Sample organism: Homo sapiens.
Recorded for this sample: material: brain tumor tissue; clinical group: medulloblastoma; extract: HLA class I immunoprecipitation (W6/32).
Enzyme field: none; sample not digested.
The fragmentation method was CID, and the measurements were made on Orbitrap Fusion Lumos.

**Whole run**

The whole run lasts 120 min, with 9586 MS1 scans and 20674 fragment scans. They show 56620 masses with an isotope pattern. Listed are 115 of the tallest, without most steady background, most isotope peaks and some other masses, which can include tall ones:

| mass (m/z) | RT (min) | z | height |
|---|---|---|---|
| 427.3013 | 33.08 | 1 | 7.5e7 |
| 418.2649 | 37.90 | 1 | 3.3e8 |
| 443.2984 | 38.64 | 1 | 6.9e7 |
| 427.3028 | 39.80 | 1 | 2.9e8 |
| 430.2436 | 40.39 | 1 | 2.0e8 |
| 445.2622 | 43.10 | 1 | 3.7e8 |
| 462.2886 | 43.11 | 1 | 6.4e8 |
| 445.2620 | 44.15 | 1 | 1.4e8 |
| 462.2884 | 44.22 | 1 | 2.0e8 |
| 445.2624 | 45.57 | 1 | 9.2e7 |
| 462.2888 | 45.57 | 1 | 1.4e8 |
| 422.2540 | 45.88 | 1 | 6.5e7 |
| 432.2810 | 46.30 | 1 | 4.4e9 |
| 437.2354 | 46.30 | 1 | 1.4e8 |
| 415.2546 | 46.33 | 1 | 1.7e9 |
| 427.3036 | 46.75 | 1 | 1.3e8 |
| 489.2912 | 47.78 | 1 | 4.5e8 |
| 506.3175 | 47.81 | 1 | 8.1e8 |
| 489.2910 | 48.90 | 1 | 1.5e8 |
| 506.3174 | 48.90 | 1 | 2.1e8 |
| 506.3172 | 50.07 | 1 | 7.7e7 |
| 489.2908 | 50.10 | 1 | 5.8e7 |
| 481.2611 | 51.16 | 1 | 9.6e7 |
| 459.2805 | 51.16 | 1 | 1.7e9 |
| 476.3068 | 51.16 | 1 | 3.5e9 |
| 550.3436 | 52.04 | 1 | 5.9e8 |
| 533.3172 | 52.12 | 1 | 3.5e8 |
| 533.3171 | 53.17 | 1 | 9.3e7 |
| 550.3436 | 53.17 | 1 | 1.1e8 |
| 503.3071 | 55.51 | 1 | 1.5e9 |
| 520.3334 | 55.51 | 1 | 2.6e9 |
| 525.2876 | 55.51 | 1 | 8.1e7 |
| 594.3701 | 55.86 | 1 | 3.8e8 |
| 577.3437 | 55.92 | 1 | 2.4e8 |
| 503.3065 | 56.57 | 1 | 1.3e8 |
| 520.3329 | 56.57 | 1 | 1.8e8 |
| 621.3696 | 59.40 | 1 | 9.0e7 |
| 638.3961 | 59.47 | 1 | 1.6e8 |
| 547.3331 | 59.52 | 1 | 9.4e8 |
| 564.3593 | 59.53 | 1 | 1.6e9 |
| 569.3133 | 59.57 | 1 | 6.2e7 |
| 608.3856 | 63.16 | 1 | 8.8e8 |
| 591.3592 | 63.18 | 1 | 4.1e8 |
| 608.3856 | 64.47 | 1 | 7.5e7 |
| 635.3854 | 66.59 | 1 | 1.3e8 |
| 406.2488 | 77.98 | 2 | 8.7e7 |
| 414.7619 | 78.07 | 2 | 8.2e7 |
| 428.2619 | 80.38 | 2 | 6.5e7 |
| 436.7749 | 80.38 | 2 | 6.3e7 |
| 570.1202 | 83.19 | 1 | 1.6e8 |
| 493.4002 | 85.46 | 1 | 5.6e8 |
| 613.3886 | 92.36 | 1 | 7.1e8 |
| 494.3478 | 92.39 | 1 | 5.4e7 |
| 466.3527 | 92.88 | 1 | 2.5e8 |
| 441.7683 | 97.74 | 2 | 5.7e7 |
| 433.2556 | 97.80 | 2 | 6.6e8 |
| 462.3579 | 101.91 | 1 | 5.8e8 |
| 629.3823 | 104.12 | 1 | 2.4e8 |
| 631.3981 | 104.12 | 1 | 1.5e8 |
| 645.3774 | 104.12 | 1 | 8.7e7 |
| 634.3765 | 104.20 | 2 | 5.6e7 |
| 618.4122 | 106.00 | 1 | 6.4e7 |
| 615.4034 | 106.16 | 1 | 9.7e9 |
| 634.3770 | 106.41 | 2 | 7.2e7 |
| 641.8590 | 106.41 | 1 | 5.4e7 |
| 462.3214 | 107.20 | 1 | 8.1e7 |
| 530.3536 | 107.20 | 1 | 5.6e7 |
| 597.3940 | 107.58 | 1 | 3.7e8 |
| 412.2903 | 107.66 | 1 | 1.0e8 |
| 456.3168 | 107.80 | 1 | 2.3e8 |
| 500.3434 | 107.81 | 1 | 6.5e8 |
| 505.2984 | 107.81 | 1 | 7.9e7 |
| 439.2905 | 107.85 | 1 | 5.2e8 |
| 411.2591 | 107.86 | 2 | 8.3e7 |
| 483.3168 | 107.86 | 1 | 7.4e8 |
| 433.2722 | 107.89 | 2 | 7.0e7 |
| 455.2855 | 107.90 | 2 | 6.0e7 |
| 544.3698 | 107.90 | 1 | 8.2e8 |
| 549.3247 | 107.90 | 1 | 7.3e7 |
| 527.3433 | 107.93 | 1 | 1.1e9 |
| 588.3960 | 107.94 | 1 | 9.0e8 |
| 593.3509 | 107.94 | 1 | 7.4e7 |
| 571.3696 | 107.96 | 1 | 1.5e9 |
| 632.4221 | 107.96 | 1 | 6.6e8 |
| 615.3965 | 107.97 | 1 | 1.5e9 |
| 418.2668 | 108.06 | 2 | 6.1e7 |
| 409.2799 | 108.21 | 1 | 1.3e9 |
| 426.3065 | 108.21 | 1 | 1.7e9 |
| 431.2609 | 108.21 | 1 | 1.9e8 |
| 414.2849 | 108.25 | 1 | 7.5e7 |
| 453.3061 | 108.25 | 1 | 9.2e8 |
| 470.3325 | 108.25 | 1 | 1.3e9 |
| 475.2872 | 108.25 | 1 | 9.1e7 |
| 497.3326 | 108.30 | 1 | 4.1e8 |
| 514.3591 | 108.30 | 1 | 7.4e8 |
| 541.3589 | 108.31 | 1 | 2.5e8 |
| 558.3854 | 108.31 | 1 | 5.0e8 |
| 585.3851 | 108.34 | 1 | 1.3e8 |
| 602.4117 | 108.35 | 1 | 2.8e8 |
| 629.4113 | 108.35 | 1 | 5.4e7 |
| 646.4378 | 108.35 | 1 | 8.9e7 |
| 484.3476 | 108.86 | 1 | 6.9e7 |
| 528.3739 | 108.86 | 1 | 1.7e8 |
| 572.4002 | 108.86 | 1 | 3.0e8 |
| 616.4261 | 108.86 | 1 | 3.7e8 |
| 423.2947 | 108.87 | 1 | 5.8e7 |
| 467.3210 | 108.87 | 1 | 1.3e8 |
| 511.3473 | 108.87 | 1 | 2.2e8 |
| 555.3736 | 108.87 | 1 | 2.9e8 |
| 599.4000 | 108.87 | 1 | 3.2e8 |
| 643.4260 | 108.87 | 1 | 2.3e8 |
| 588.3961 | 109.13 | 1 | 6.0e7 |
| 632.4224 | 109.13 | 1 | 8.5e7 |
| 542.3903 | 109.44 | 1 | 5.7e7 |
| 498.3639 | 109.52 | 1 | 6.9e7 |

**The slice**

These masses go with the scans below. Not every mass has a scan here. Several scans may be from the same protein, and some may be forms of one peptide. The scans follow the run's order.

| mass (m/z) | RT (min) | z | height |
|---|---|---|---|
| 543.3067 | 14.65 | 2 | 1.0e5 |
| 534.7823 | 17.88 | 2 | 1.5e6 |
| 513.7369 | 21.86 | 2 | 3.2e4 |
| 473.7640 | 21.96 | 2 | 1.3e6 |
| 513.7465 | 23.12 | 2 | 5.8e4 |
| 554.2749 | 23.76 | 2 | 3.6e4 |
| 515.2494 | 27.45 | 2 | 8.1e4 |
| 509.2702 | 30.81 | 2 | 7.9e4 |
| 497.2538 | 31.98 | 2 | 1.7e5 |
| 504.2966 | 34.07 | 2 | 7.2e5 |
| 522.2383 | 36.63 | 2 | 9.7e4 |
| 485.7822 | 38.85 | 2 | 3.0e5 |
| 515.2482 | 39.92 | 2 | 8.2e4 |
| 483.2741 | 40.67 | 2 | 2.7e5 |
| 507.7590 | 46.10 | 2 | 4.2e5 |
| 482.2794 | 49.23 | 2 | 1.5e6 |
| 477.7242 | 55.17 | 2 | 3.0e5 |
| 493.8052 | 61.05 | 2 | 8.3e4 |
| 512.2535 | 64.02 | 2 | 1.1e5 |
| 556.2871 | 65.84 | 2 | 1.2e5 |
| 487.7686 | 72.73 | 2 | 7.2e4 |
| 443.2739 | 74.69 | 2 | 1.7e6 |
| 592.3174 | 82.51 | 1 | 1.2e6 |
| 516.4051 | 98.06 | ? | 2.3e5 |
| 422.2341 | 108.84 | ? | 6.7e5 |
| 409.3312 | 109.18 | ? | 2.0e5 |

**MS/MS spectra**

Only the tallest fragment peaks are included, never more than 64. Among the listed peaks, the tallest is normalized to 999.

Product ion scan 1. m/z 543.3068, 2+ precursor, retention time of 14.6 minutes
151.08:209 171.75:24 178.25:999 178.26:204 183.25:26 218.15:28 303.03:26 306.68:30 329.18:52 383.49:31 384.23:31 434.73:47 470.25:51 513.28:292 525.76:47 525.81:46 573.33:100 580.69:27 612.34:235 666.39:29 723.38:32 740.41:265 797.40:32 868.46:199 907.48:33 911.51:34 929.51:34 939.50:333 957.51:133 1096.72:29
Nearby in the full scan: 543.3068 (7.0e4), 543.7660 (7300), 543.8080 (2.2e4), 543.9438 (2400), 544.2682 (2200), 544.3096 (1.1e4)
Peak annotations:
218.15,y2
573.33,y5
929.51,y8
384.23,b3
513.28,b4
612.34,b5
306.68,b5++
740.41,b6
868.46,b7
434.73,b7++
939.50,b8
470.25,b8++
329.18,y3-NH3
723.38,b6-NH3
Putative IDs:
1. RINEVQQAK - high, 99%
Source protein: Synaptonemal complex central element protein 1 (SYCE1, Q8N0S2)

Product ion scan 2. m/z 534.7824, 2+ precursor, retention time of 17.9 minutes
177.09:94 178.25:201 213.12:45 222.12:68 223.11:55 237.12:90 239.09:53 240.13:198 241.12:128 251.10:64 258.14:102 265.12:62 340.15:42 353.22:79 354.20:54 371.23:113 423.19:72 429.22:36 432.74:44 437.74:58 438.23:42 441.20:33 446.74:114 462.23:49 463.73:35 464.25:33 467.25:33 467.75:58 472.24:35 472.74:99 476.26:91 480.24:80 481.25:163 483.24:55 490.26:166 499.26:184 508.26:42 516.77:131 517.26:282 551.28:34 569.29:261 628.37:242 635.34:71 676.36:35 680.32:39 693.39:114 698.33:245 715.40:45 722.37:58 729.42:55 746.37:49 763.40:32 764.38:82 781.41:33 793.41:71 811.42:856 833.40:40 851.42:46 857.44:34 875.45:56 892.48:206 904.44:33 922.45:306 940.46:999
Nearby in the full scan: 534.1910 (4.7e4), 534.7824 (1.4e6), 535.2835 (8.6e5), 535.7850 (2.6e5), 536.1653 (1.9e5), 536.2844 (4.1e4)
Peak annotations:
177.09,y2
340.15,y3
441.20,y4
569.29,y5
698.33,y6
811.42,y7
940.46,y8
258.14,b2
371.23,b3
628.37,b5
729.42,b6
892.48,b7
446.74,b7++
490.26,b8++
423.19,y4-H2O
551.28,y5-H2O
680.32,y6-H2O
793.41,y7-H2O
922.45,y8-H2O
240.13,b2-H2O
241.12,b2-NH3
353.22,b3-H2O
354.20,b3-NH3
483.24,b4-NH3
875.45,b7-NH3
437.74,b7-H2O++
438.23,b7-NH3++
481.25,b8-H2O++
223.11,internal YS-CO
237.12,internal TY-CO
251.10,internal YS
265.12,internal TY
480.24,internal KTYS
Putative IDs:
1. KELEKTYSA - high, 99%
Source protein: Prelamin-A/C (LMNA, P02545)

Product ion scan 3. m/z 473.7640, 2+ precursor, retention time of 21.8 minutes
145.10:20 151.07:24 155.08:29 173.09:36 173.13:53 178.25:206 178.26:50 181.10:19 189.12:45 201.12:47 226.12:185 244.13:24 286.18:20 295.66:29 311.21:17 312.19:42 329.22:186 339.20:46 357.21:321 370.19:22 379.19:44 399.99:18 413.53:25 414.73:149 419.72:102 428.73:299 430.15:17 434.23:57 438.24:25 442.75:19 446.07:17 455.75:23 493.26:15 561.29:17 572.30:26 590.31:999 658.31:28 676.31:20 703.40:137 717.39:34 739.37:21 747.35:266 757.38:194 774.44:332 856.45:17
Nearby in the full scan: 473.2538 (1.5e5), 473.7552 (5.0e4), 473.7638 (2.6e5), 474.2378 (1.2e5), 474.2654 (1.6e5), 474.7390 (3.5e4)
Peak annotations:
493.26,y5
590.31,y6
295.66,y6++
703.40,y7
774.44,y8
438.24,y9++
173.09,b2
244.13,b3
357.21,b4
572.30,y6-H2O
155.08,b2-H2O
226.12,b3-H2O
339.20,b4-H2O
145.10,a2
329.22,a4
286.18,internal TAL
312.19,internal LPT
Putative IDs:
1. ATALPTGTSK - high, 99%
Source protein: E3 ubiquitin-protein ligase SIAH1 (SIAH1, Q8IUQ4)

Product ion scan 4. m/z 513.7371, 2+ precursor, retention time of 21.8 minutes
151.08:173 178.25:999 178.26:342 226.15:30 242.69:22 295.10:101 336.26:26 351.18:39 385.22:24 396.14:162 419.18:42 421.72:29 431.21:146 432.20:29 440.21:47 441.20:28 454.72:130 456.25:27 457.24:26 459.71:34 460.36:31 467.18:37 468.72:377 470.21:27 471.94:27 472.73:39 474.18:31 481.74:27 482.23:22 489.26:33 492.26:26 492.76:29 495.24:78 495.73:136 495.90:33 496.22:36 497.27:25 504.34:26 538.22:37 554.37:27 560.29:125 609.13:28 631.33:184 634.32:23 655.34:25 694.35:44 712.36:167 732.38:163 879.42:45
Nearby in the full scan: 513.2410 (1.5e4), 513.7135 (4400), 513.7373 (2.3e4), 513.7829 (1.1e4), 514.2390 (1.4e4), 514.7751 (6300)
Peak annotations:
295.10,y2
396.14,y3
467.18,y4
538.22,y5
489.26,b4
560.29,b5
631.33,b6
732.38,b7
879.42,b8
440.21,b8++
431.21,b8-H2O++
Putative IDs:
1. RFGQAATM[Oxidation]E - high, 99%
Source protein: Non-POU domain-containing octamer-binding protein (NONO, Q15233)

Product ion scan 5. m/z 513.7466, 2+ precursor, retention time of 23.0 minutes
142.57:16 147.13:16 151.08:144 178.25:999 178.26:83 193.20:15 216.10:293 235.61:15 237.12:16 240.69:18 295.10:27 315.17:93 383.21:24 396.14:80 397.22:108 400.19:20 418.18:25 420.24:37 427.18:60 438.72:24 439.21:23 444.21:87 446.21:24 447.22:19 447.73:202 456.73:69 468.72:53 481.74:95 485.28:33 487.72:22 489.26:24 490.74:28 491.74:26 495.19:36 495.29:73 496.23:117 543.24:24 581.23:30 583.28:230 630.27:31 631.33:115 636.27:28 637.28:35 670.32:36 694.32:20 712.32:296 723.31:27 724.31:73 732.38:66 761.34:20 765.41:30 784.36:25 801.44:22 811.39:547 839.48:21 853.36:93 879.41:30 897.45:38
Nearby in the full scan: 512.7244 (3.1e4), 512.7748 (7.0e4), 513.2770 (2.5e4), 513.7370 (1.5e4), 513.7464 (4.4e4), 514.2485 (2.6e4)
Peak annotations:
397.22,y3
583.28,y5
712.32,y6
811.39,y7
216.10,b2
315.17,b3
444.21,b4
630.27,b6
694.32,y6-H2O
427.18,b4-NH3
Putative IDs:
1. SQVEGEHQL - high, 99%
Source protein: Centromere protein F (CENPF, P49454)

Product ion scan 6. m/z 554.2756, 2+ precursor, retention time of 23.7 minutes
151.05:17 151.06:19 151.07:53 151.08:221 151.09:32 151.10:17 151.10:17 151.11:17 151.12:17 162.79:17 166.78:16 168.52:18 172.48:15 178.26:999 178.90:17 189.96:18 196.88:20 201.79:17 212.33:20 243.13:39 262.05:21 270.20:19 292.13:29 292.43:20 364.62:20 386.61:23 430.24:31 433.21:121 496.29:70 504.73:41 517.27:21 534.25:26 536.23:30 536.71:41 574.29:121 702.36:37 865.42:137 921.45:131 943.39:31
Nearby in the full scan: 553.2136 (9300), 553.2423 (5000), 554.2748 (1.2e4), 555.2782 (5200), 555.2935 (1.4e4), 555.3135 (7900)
Peak annotations:
430.24,y4
517.27,y5
574.29,y6
702.36,y7
865.42,y8
433.21,y8++
243.13,b2
534.25,b4
921.45,b8
Putative IDs:
1. IEYQGSSRPA - high, 99%
Source protein: Delta and Notch-like epidermal growth factor-related receptor (DNER, Q8NFT8)

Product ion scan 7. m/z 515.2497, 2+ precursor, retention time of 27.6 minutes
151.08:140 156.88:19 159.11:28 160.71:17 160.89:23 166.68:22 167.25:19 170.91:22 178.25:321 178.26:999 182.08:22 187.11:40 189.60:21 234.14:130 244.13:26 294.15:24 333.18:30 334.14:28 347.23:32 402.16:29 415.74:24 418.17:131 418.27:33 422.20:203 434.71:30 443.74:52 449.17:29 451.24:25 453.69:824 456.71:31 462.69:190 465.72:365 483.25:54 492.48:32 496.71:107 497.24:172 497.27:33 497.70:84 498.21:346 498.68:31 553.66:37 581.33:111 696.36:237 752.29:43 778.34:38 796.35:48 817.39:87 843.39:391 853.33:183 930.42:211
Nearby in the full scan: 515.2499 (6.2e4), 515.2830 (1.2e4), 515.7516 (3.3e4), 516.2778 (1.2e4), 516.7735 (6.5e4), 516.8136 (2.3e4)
Peak annotations:
234.14,y2
347.23,y3
418.27,y4
581.33,y5
696.36,y6
843.39,y7
422.20,y7++
930.42,y8
465.72,y8++
187.11,b2
334.14,b3
449.17,b4
796.35,b7
456.71,y8-H2O++
778.34,b7-H2O
159.11,a2
483.25,precursor-CH4SO++
Putative IDs:
1. VSM[Oxidation]DYAISK - high, 99%
Source protein: Zinc finger protein 777 (ZNF777, Q9ULD5)

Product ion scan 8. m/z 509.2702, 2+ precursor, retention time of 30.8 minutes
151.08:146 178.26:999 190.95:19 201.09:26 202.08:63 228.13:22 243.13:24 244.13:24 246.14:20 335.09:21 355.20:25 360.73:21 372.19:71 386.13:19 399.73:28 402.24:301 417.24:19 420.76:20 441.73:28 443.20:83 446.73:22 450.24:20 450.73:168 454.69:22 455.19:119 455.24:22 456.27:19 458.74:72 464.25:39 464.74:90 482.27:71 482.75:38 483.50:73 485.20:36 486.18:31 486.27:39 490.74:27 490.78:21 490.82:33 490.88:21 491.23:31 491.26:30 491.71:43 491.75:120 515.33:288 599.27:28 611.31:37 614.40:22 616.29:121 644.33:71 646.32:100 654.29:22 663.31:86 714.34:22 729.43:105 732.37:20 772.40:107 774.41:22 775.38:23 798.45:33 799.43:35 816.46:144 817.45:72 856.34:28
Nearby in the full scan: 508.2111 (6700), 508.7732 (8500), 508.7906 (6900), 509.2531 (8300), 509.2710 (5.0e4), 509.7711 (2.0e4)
Peak annotations:
246.14,y2
402.24,y3
515.33,y4
614.40,y5
729.43,y6
816.46,y7
202.08,b2
616.29,b6
772.40,b7
450.73,b8++
228.13,y2-H2O
798.45,y7-H2O
799.43,y7-NH3
399.73,y7-H2O++
386.13,b4-H2O
485.20,b5-H2O
486.18,b5-NH3
599.27,b6-NH3
441.73,b8-H2O++
Putative IDs:
1. SNSDVIRQV - high, 99%
Source protein: Ubiquitin carboxyl-terminal hydrolase isozyme L5 (UCHL5, Q9Y5K5)

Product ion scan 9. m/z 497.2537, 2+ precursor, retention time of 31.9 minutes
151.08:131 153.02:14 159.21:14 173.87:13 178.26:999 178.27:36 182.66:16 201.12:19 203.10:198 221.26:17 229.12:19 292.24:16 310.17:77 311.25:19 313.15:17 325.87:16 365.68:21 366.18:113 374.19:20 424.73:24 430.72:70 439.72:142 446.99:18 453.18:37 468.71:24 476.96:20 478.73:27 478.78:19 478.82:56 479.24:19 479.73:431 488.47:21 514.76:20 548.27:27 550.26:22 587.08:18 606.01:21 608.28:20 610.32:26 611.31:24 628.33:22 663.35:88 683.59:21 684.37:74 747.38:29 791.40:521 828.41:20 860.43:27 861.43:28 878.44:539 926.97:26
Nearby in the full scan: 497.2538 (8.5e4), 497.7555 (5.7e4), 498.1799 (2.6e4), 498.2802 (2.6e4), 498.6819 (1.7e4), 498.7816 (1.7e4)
Peak annotations:
203.10,y2
628.33,y6
229.12,b2
366.18,b3
550.26,b5
663.35,b6
791.40,b7
878.44,b8
439.72,b8++
313.15,y3-H2O
610.32,y6-H2O
747.38,y7-H2O
374.19,y7-H2O++
860.43,b8-H2O
430.72,b8-H2O++
201.12,a2
861.43,b8-H2O iso1
Putative IDs:
1. VEHPSLQSP - high, 99%
Source protein: HLA class II histocompatibility antigen, DQ beta 2 chain (HLA-DQB2, P05538)

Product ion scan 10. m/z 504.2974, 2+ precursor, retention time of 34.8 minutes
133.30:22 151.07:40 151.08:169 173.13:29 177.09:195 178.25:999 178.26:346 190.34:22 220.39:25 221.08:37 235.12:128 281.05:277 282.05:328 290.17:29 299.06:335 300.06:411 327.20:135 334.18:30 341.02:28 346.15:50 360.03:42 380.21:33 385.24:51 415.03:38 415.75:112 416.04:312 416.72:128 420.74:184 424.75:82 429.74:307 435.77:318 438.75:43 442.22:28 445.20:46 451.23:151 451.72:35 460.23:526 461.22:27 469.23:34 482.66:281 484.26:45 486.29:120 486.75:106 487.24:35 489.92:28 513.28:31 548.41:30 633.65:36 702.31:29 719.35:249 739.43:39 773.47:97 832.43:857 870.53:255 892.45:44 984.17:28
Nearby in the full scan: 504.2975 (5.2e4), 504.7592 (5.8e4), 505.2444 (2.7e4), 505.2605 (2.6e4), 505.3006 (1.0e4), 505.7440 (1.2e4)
Peak annotations:
177.09,y2
290.17,y3
773.47,y7
870.53,y8
435.77,y8++
235.12,b2
Putative IDs:
1. HPILEKISA - fairly high, 90%
Source protein: MutS protein homolog 4 (MSH4, O15457)

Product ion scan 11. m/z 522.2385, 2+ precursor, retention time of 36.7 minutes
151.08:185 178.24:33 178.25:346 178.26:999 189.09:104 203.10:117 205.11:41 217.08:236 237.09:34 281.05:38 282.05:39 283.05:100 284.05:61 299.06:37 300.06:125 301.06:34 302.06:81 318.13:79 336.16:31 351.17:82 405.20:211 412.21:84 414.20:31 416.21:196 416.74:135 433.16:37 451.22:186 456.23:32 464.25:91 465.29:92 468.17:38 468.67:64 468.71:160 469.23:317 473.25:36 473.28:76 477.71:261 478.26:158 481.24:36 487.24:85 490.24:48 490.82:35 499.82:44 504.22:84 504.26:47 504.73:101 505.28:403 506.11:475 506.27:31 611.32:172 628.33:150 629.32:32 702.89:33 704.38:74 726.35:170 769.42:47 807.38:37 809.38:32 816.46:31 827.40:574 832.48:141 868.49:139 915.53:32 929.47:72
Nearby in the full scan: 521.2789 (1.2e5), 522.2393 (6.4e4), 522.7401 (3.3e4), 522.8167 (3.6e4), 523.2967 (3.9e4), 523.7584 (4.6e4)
Peak annotations:
237.09,y2
336.16,y3
464.25,y4
611.32,y5
726.35,y6
827.40,y7
414.20,y7++
217.08,b2
318.13,b3
433.16,b4
807.38,b7
477.71,b8++
809.38,y7-H2O
405.20,y7-H2O++
468.71,b8-H2O++
189.09,a2
490.24,precursor-CH4SO++
Putative IDs:
1. SETDFKVM[Oxidation]A - high, 99%
Source protein: Pre-mRNA-splicing regulator WTAP (WTAP, Q15007)

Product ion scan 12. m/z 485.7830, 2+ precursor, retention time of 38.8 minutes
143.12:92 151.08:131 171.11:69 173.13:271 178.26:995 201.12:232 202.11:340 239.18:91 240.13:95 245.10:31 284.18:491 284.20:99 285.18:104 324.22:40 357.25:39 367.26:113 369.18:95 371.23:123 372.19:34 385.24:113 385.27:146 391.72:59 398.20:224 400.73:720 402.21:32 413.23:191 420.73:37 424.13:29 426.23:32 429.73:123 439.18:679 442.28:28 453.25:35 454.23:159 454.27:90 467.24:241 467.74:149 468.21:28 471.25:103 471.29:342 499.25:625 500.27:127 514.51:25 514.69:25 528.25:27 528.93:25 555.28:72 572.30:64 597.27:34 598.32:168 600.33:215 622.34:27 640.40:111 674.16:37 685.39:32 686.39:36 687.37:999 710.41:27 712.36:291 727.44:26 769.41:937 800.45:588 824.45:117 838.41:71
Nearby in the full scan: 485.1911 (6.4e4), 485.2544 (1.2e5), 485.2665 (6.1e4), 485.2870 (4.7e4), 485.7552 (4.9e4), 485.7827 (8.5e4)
Peak annotations:
471.29,y4
600.33,y5
687.37,y6
800.45,y7
400.73,y7++
171.11,b2
284.20,b3
371.23,b4
500.27,b5
710.41,b7
824.45,b8
454.27,y4-NH3
391.72,y7-H2O++
143.12,a2
454.23,internal EPLN
Putative IDs:
1. GIISEPLNK - low, 40%
2. GLLSEQKPV - low, 40%
3. GILSEPGKLG - very low, 15%
More than one sequence is compatible with the scan.
Source protein: CXXC-type zinc finger protein 5 (CXXC5, Q7LFL8), if the peptide is right

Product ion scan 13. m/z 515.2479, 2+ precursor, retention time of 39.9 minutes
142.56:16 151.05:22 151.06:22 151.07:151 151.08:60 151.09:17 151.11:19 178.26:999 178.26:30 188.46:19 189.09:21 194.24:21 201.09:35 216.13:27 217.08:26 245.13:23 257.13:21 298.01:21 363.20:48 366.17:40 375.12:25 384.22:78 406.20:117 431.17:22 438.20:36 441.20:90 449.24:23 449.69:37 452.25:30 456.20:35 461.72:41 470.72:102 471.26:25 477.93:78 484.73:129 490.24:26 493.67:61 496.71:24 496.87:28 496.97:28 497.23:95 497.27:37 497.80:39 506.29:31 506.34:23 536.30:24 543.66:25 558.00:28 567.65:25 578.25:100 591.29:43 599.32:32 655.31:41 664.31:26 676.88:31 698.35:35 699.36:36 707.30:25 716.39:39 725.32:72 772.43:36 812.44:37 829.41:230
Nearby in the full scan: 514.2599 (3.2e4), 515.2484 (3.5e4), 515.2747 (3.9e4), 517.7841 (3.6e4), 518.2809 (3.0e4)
Peak annotations:
452.25,y4
599.32,y5
829.41,y7
201.09,b2
431.17,b4
578.25,b5
725.32,b6
470.72,b8++
406.20,y7-H2O++
707.30,b6-H2O
461.72,b8-H2O++
363.20,internal FSK
Putative IDs:
1. AETEFFSKA - high, 99%
Source protein: SCL-interrupting locus protein (STIL, Q15468)

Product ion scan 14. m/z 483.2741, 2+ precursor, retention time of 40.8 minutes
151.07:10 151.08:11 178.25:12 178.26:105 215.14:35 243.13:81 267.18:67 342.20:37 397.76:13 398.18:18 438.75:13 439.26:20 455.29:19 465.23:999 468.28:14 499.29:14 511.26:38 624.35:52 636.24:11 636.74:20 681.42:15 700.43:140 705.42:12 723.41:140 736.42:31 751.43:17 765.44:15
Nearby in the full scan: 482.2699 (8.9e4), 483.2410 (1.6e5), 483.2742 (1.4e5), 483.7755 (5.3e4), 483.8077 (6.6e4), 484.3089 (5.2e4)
Peak annotations:
398.18,y4
511.26,y5
624.35,y6
723.41,y7
243.13,b2
342.20,b3
455.29,b4
705.42,b6
438.75,b8++
215.14,a2
Putative IDs:
1. LEVILHNGA - high, 99%
Source protein: von Willebrand factor (VWF, P04275)

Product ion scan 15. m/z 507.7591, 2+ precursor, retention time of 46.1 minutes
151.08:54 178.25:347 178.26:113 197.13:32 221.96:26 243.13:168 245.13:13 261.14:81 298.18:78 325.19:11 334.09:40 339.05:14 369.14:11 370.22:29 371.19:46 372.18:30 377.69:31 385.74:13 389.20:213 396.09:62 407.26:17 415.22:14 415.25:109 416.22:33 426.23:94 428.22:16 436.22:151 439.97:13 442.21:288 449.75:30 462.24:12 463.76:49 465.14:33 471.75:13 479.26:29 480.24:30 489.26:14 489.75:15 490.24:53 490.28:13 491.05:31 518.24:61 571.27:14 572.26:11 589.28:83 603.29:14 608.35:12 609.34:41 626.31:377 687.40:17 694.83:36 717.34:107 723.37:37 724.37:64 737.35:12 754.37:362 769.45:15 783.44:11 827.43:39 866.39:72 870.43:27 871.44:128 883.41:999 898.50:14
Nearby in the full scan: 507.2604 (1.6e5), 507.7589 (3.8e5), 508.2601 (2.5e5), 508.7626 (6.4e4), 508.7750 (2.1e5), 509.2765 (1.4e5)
Peak annotations:
261.14,y2
389.20,y3
518.24,y4
589.28,y5
717.34,y6
298.18,b3
426.23,b4
626.31,b6
754.37,b7
883.41,b8
243.13,y2-H2O
371.19,y3-H2O
372.18,y3-NH3
571.27,y5-H2O
572.26,y5-NH3
479.26,b5-H2O
480.24,b5-NH3
737.35,b7-NH3
866.39,b8-NH3
Putative IDs:
1. SPIQAEQEL - high, 99%
Source protein: Sialate O-acetylesterase (SIAE, Q9HAT2)

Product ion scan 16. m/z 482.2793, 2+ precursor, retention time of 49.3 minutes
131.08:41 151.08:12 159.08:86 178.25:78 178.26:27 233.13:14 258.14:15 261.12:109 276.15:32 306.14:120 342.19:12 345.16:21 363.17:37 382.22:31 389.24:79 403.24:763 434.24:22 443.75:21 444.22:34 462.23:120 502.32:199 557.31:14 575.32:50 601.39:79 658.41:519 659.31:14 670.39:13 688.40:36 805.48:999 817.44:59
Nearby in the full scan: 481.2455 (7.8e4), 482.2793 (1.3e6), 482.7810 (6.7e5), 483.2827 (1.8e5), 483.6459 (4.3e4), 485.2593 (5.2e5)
Peak annotations:
276.15,y2
389.24,y3
502.32,y4
601.39,y5
658.41,y6
805.48,y7
403.24,y7++
159.08,b2
306.14,b3
363.17,b4
462.23,b5
575.32,b6
688.40,b7
817.44,b8
258.14,y2-H2O
345.16,b4-H2O
444.22,b5-H2O
557.31,b6-H2O
670.39,b7-H2O
131.08,a2
434.24,a5
Putative IDs:
1. SAFGVIIEK - high, 99%
Source protein: Mitochondrial import inner membrane translocase subunit Tim23B (TIMM23B, Q5SRD1) (or a close relative)

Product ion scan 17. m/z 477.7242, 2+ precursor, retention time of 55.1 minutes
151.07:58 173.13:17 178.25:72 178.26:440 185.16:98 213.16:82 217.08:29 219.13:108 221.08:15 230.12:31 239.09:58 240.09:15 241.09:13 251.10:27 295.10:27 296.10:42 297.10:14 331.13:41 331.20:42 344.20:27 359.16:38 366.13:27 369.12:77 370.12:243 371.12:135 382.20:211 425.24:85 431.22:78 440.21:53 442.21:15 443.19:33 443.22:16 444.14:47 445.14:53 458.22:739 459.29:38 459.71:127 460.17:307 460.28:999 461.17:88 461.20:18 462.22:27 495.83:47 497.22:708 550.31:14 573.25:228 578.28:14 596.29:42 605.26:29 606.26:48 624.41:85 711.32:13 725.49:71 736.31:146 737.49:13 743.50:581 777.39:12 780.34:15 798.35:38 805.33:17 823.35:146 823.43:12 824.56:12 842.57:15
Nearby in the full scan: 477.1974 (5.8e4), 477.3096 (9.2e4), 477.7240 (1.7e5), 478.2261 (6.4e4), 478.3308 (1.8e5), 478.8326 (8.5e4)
Peak annotations:
219.13,y2
382.20,y3
497.22,y4
596.29,y5
711.32,y6
798.35,y7
359.16,b4
458.22,b5
573.25,b6
736.31,b7
823.35,b8
578.28,y5-H2O
780.34,y7-H2O
440.21,b5-H2O
805.33,b8-H2O
366.13,internal DYS
Putative IDs:
1. GVSDVDYSL - high, 99%
Source protein: Ethanolamine kinase 1 (ETNK1, Q9HBU6)

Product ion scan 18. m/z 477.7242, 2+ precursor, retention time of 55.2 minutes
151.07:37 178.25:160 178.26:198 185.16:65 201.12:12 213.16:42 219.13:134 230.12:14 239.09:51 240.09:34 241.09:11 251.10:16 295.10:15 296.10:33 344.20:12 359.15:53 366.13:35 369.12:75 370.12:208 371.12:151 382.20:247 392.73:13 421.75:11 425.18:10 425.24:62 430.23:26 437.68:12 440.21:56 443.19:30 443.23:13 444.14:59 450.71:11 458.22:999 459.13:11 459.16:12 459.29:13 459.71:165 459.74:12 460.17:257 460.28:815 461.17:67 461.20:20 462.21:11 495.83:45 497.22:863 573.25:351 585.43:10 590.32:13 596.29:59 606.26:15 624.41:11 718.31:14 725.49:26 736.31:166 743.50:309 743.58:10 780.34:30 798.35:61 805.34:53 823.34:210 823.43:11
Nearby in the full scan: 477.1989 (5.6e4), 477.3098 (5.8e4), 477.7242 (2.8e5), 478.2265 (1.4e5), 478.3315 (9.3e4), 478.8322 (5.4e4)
Same precursor as scan 17 and at about the same time. The peaks in common include scan 17's b6, b7, b8, y2, y3, y4, y5 and y7.
Peak annotations:
219.13,y2
382.20,y3
497.22,y4
596.29,y5
798.35,y7
359.15,b4
458.22,b5
573.25,b6
736.31,b7
823.34,b8
201.12,y2-H2O
780.34,y7-H2O
440.21,b5-H2O
718.31,b7-H2O
805.34,b8-H2O
430.23,a5
251.10,internal YS
366.13,internal DYS
Putative IDs:
1. GVSDVDYSL - high, 99%
Source protein: Ethanolamine kinase 1 (ETNK1, Q9HBU6)

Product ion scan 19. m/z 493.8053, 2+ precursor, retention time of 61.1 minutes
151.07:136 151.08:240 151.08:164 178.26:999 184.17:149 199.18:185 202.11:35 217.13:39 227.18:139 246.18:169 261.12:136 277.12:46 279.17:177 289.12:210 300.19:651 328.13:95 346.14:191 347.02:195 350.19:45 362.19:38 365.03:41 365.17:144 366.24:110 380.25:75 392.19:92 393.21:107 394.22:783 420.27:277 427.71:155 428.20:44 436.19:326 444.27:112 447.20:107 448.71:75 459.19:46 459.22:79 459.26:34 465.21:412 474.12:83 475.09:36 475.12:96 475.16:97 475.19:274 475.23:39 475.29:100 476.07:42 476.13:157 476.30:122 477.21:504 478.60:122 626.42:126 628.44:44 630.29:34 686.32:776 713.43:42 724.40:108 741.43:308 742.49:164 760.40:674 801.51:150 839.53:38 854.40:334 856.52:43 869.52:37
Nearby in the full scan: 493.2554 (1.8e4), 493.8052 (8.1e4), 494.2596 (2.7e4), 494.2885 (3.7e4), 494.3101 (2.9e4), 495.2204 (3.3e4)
Peak annotations:
246.18,y2
628.44,y6
839.53,y8
420.27,y8++
741.43,b7
869.52,b8
724.40,b7-NH3
217.13,a2
713.43,a7
Putative IDs:
1. FPNGVLIKV - fairly high, 90%
Source protein: Very large A-kinase anchor protein (CRYBG3, Q68DQ2)
Apparently also in the isolation window: SVVKVLTEL (2+), giving y3 362.19, b6 626.42, y7 801.51, b8 856.52

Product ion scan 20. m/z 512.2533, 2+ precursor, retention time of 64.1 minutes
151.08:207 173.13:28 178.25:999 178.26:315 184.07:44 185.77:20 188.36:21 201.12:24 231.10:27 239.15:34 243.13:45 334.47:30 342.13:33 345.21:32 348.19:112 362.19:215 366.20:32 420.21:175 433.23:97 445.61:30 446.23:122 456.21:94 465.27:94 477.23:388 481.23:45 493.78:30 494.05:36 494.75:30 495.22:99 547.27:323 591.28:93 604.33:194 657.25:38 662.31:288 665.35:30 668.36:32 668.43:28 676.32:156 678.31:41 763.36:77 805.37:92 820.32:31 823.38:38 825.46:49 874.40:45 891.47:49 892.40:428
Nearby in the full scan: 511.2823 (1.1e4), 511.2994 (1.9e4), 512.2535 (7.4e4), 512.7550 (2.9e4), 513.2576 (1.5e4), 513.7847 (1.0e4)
Peak annotations:
362.19,y3
433.23,y4
547.27,y6
676.32,y7
823.38,y8
201.12,b2
348.19,b3
477.23,b4
591.28,b6
662.31,b7
763.36,b8
892.40,b9
243.13,y2-H2O
805.37,y8-H2O
874.40,b9-H2O
173.13,a2
231.10,internal TE
Putative IDs:
1. SIFEGGATEL - high, 99%
Source protein: LIM domain-binding protein 1 (LDB1, Q86U70)

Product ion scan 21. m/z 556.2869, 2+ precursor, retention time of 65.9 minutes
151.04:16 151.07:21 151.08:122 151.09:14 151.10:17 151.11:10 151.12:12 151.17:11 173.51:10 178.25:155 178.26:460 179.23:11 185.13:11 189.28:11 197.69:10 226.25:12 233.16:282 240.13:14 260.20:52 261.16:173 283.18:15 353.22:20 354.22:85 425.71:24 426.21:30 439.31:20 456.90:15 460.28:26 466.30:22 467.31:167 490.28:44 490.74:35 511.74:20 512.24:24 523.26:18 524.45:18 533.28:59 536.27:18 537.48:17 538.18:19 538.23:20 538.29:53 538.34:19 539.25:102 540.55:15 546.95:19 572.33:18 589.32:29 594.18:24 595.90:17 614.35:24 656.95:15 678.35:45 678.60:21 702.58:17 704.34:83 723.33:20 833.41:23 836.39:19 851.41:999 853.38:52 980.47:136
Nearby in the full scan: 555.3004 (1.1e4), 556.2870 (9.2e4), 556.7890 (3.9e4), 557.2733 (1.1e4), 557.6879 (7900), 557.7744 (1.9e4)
Peak annotations:
260.20,y2
460.28,y4
589.32,y5
704.34,y6
851.41,y7
426.21,y7++
261.16,b2
523.26,b4
723.33,b6
980.47,b8
490.74,b8++
833.41,y7-H2O
233.16,a2
Putative IDs:
1. FIFDEAEKL - high, 99%
Source protein: Torsin-3A (TOR3A, Q9H497)

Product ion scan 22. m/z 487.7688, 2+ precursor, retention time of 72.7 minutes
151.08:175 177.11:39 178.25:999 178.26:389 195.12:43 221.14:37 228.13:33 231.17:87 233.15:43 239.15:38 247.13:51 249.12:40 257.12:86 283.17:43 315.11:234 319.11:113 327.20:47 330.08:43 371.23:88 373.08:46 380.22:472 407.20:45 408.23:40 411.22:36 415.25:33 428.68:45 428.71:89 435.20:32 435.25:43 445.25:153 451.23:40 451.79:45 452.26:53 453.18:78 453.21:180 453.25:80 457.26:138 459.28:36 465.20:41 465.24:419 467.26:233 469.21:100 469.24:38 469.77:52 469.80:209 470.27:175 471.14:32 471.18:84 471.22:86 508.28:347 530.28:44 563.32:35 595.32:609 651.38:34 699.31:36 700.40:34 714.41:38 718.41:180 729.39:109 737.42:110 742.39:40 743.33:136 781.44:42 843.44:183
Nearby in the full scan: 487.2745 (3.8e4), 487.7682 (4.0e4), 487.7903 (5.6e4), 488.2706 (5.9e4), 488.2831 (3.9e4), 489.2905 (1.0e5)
Peak annotations:
233.15,y2
380.22,y3
508.28,y4
718.41,y6
257.12,b3
467.26,b5
595.32,b6
742.39,b7
843.44,b8
700.40,y6-H2O
453.25,internal NPIQ
Putative IDs:
1. AANPIQFTL - high, 98%
Source protein: Ribonucleoside-diphosphate reductase large subunit (RRM1, P23921)

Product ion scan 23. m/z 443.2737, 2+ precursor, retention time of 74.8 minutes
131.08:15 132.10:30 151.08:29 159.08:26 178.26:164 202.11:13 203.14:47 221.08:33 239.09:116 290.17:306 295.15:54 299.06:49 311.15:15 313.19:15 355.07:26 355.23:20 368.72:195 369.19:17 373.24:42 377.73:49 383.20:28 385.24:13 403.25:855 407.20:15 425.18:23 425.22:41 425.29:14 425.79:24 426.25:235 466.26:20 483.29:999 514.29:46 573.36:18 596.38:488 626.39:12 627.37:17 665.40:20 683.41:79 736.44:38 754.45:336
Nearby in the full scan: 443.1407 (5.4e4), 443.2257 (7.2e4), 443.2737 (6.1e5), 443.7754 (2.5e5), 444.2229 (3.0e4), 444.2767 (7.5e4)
Peak annotations:
132.10,y1
203.14,y2
290.17,y3
403.25,y4
573.36,y6
313.19,b3
483.29,b5
596.38,b6
683.41,b7
754.45,b8
385.24,y4-H2O
626.39,y7-H2O
466.26,b5-NH3
665.40,b7-H2O
736.44,b8-H2O
131.08,internal SA-CO
159.08,internal SA
355.23,internal AGLL
Putative IDs:
1. IQAGLLSAL - high, 99%
Source protein: Bax inhibitor 1 (TMBIM6, P55061)

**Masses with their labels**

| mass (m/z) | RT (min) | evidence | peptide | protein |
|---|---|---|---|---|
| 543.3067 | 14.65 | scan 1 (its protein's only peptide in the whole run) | RINEVQQAK | SYCE1 (rests on one peptide) |
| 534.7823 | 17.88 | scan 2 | KELEKTYSA | LMNA |
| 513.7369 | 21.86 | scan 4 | RFGQAATM[Oxidation]E | NONO |
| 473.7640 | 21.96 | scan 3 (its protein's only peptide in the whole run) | ATALPTGTSK | SIAH1 (rests on one peptide) |
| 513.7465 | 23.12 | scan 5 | SQVEGEHQL | CENPF |
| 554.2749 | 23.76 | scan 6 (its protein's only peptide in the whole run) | IEYQGSSRPA | DNER (rests on one peptide) |
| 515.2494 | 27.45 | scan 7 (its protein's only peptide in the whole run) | VSM[Oxidation]DYAISK | ZNF777 (rests on one peptide) |
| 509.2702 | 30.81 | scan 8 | SNSDVIRQV | UCHL5 |
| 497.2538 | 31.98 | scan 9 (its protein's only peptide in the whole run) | VEHPSLQSP | HLA-DQB2 (rests on one peptide) |
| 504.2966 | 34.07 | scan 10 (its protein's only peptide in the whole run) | HPILEKISA | MSH4 (rests on one peptide) |
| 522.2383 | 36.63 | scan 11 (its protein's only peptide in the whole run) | SETDFKVM[Oxidation]A | WTAP (rests on one peptide) |
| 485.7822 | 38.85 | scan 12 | GIISEPLNK (only a guess) | CXXC5, if the peptide is right |
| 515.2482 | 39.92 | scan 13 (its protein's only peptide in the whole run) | AETEFFSKA | STIL (rests on one peptide) |
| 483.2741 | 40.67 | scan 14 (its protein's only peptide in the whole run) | LEVILHNGA | VWF (rests on one peptide) |
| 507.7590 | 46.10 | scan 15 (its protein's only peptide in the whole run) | SPIQAEQEL | SIAE (rests on one peptide) |
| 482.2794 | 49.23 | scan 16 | SAFGVIIEK | TIMM23B (or a close relative) |
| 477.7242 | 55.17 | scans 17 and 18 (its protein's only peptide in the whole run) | GVSDVDYSL | ETNK1 (rests on one peptide) |
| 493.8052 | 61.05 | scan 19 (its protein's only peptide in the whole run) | FPNGVLIKV | CRYBG3 (rests on one peptide) |
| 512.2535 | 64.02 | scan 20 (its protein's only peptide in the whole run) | SIFEGGATEL | LDB1 (rests on one peptide) |
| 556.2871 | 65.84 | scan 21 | FIFDEAEKL | TOR3A |
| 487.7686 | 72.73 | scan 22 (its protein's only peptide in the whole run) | AANPIQFTL | RRM1 (rests on one peptide) |
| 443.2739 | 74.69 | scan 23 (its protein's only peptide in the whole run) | IQAGLLSAL | TMBIM6 (rests on one peptide) |
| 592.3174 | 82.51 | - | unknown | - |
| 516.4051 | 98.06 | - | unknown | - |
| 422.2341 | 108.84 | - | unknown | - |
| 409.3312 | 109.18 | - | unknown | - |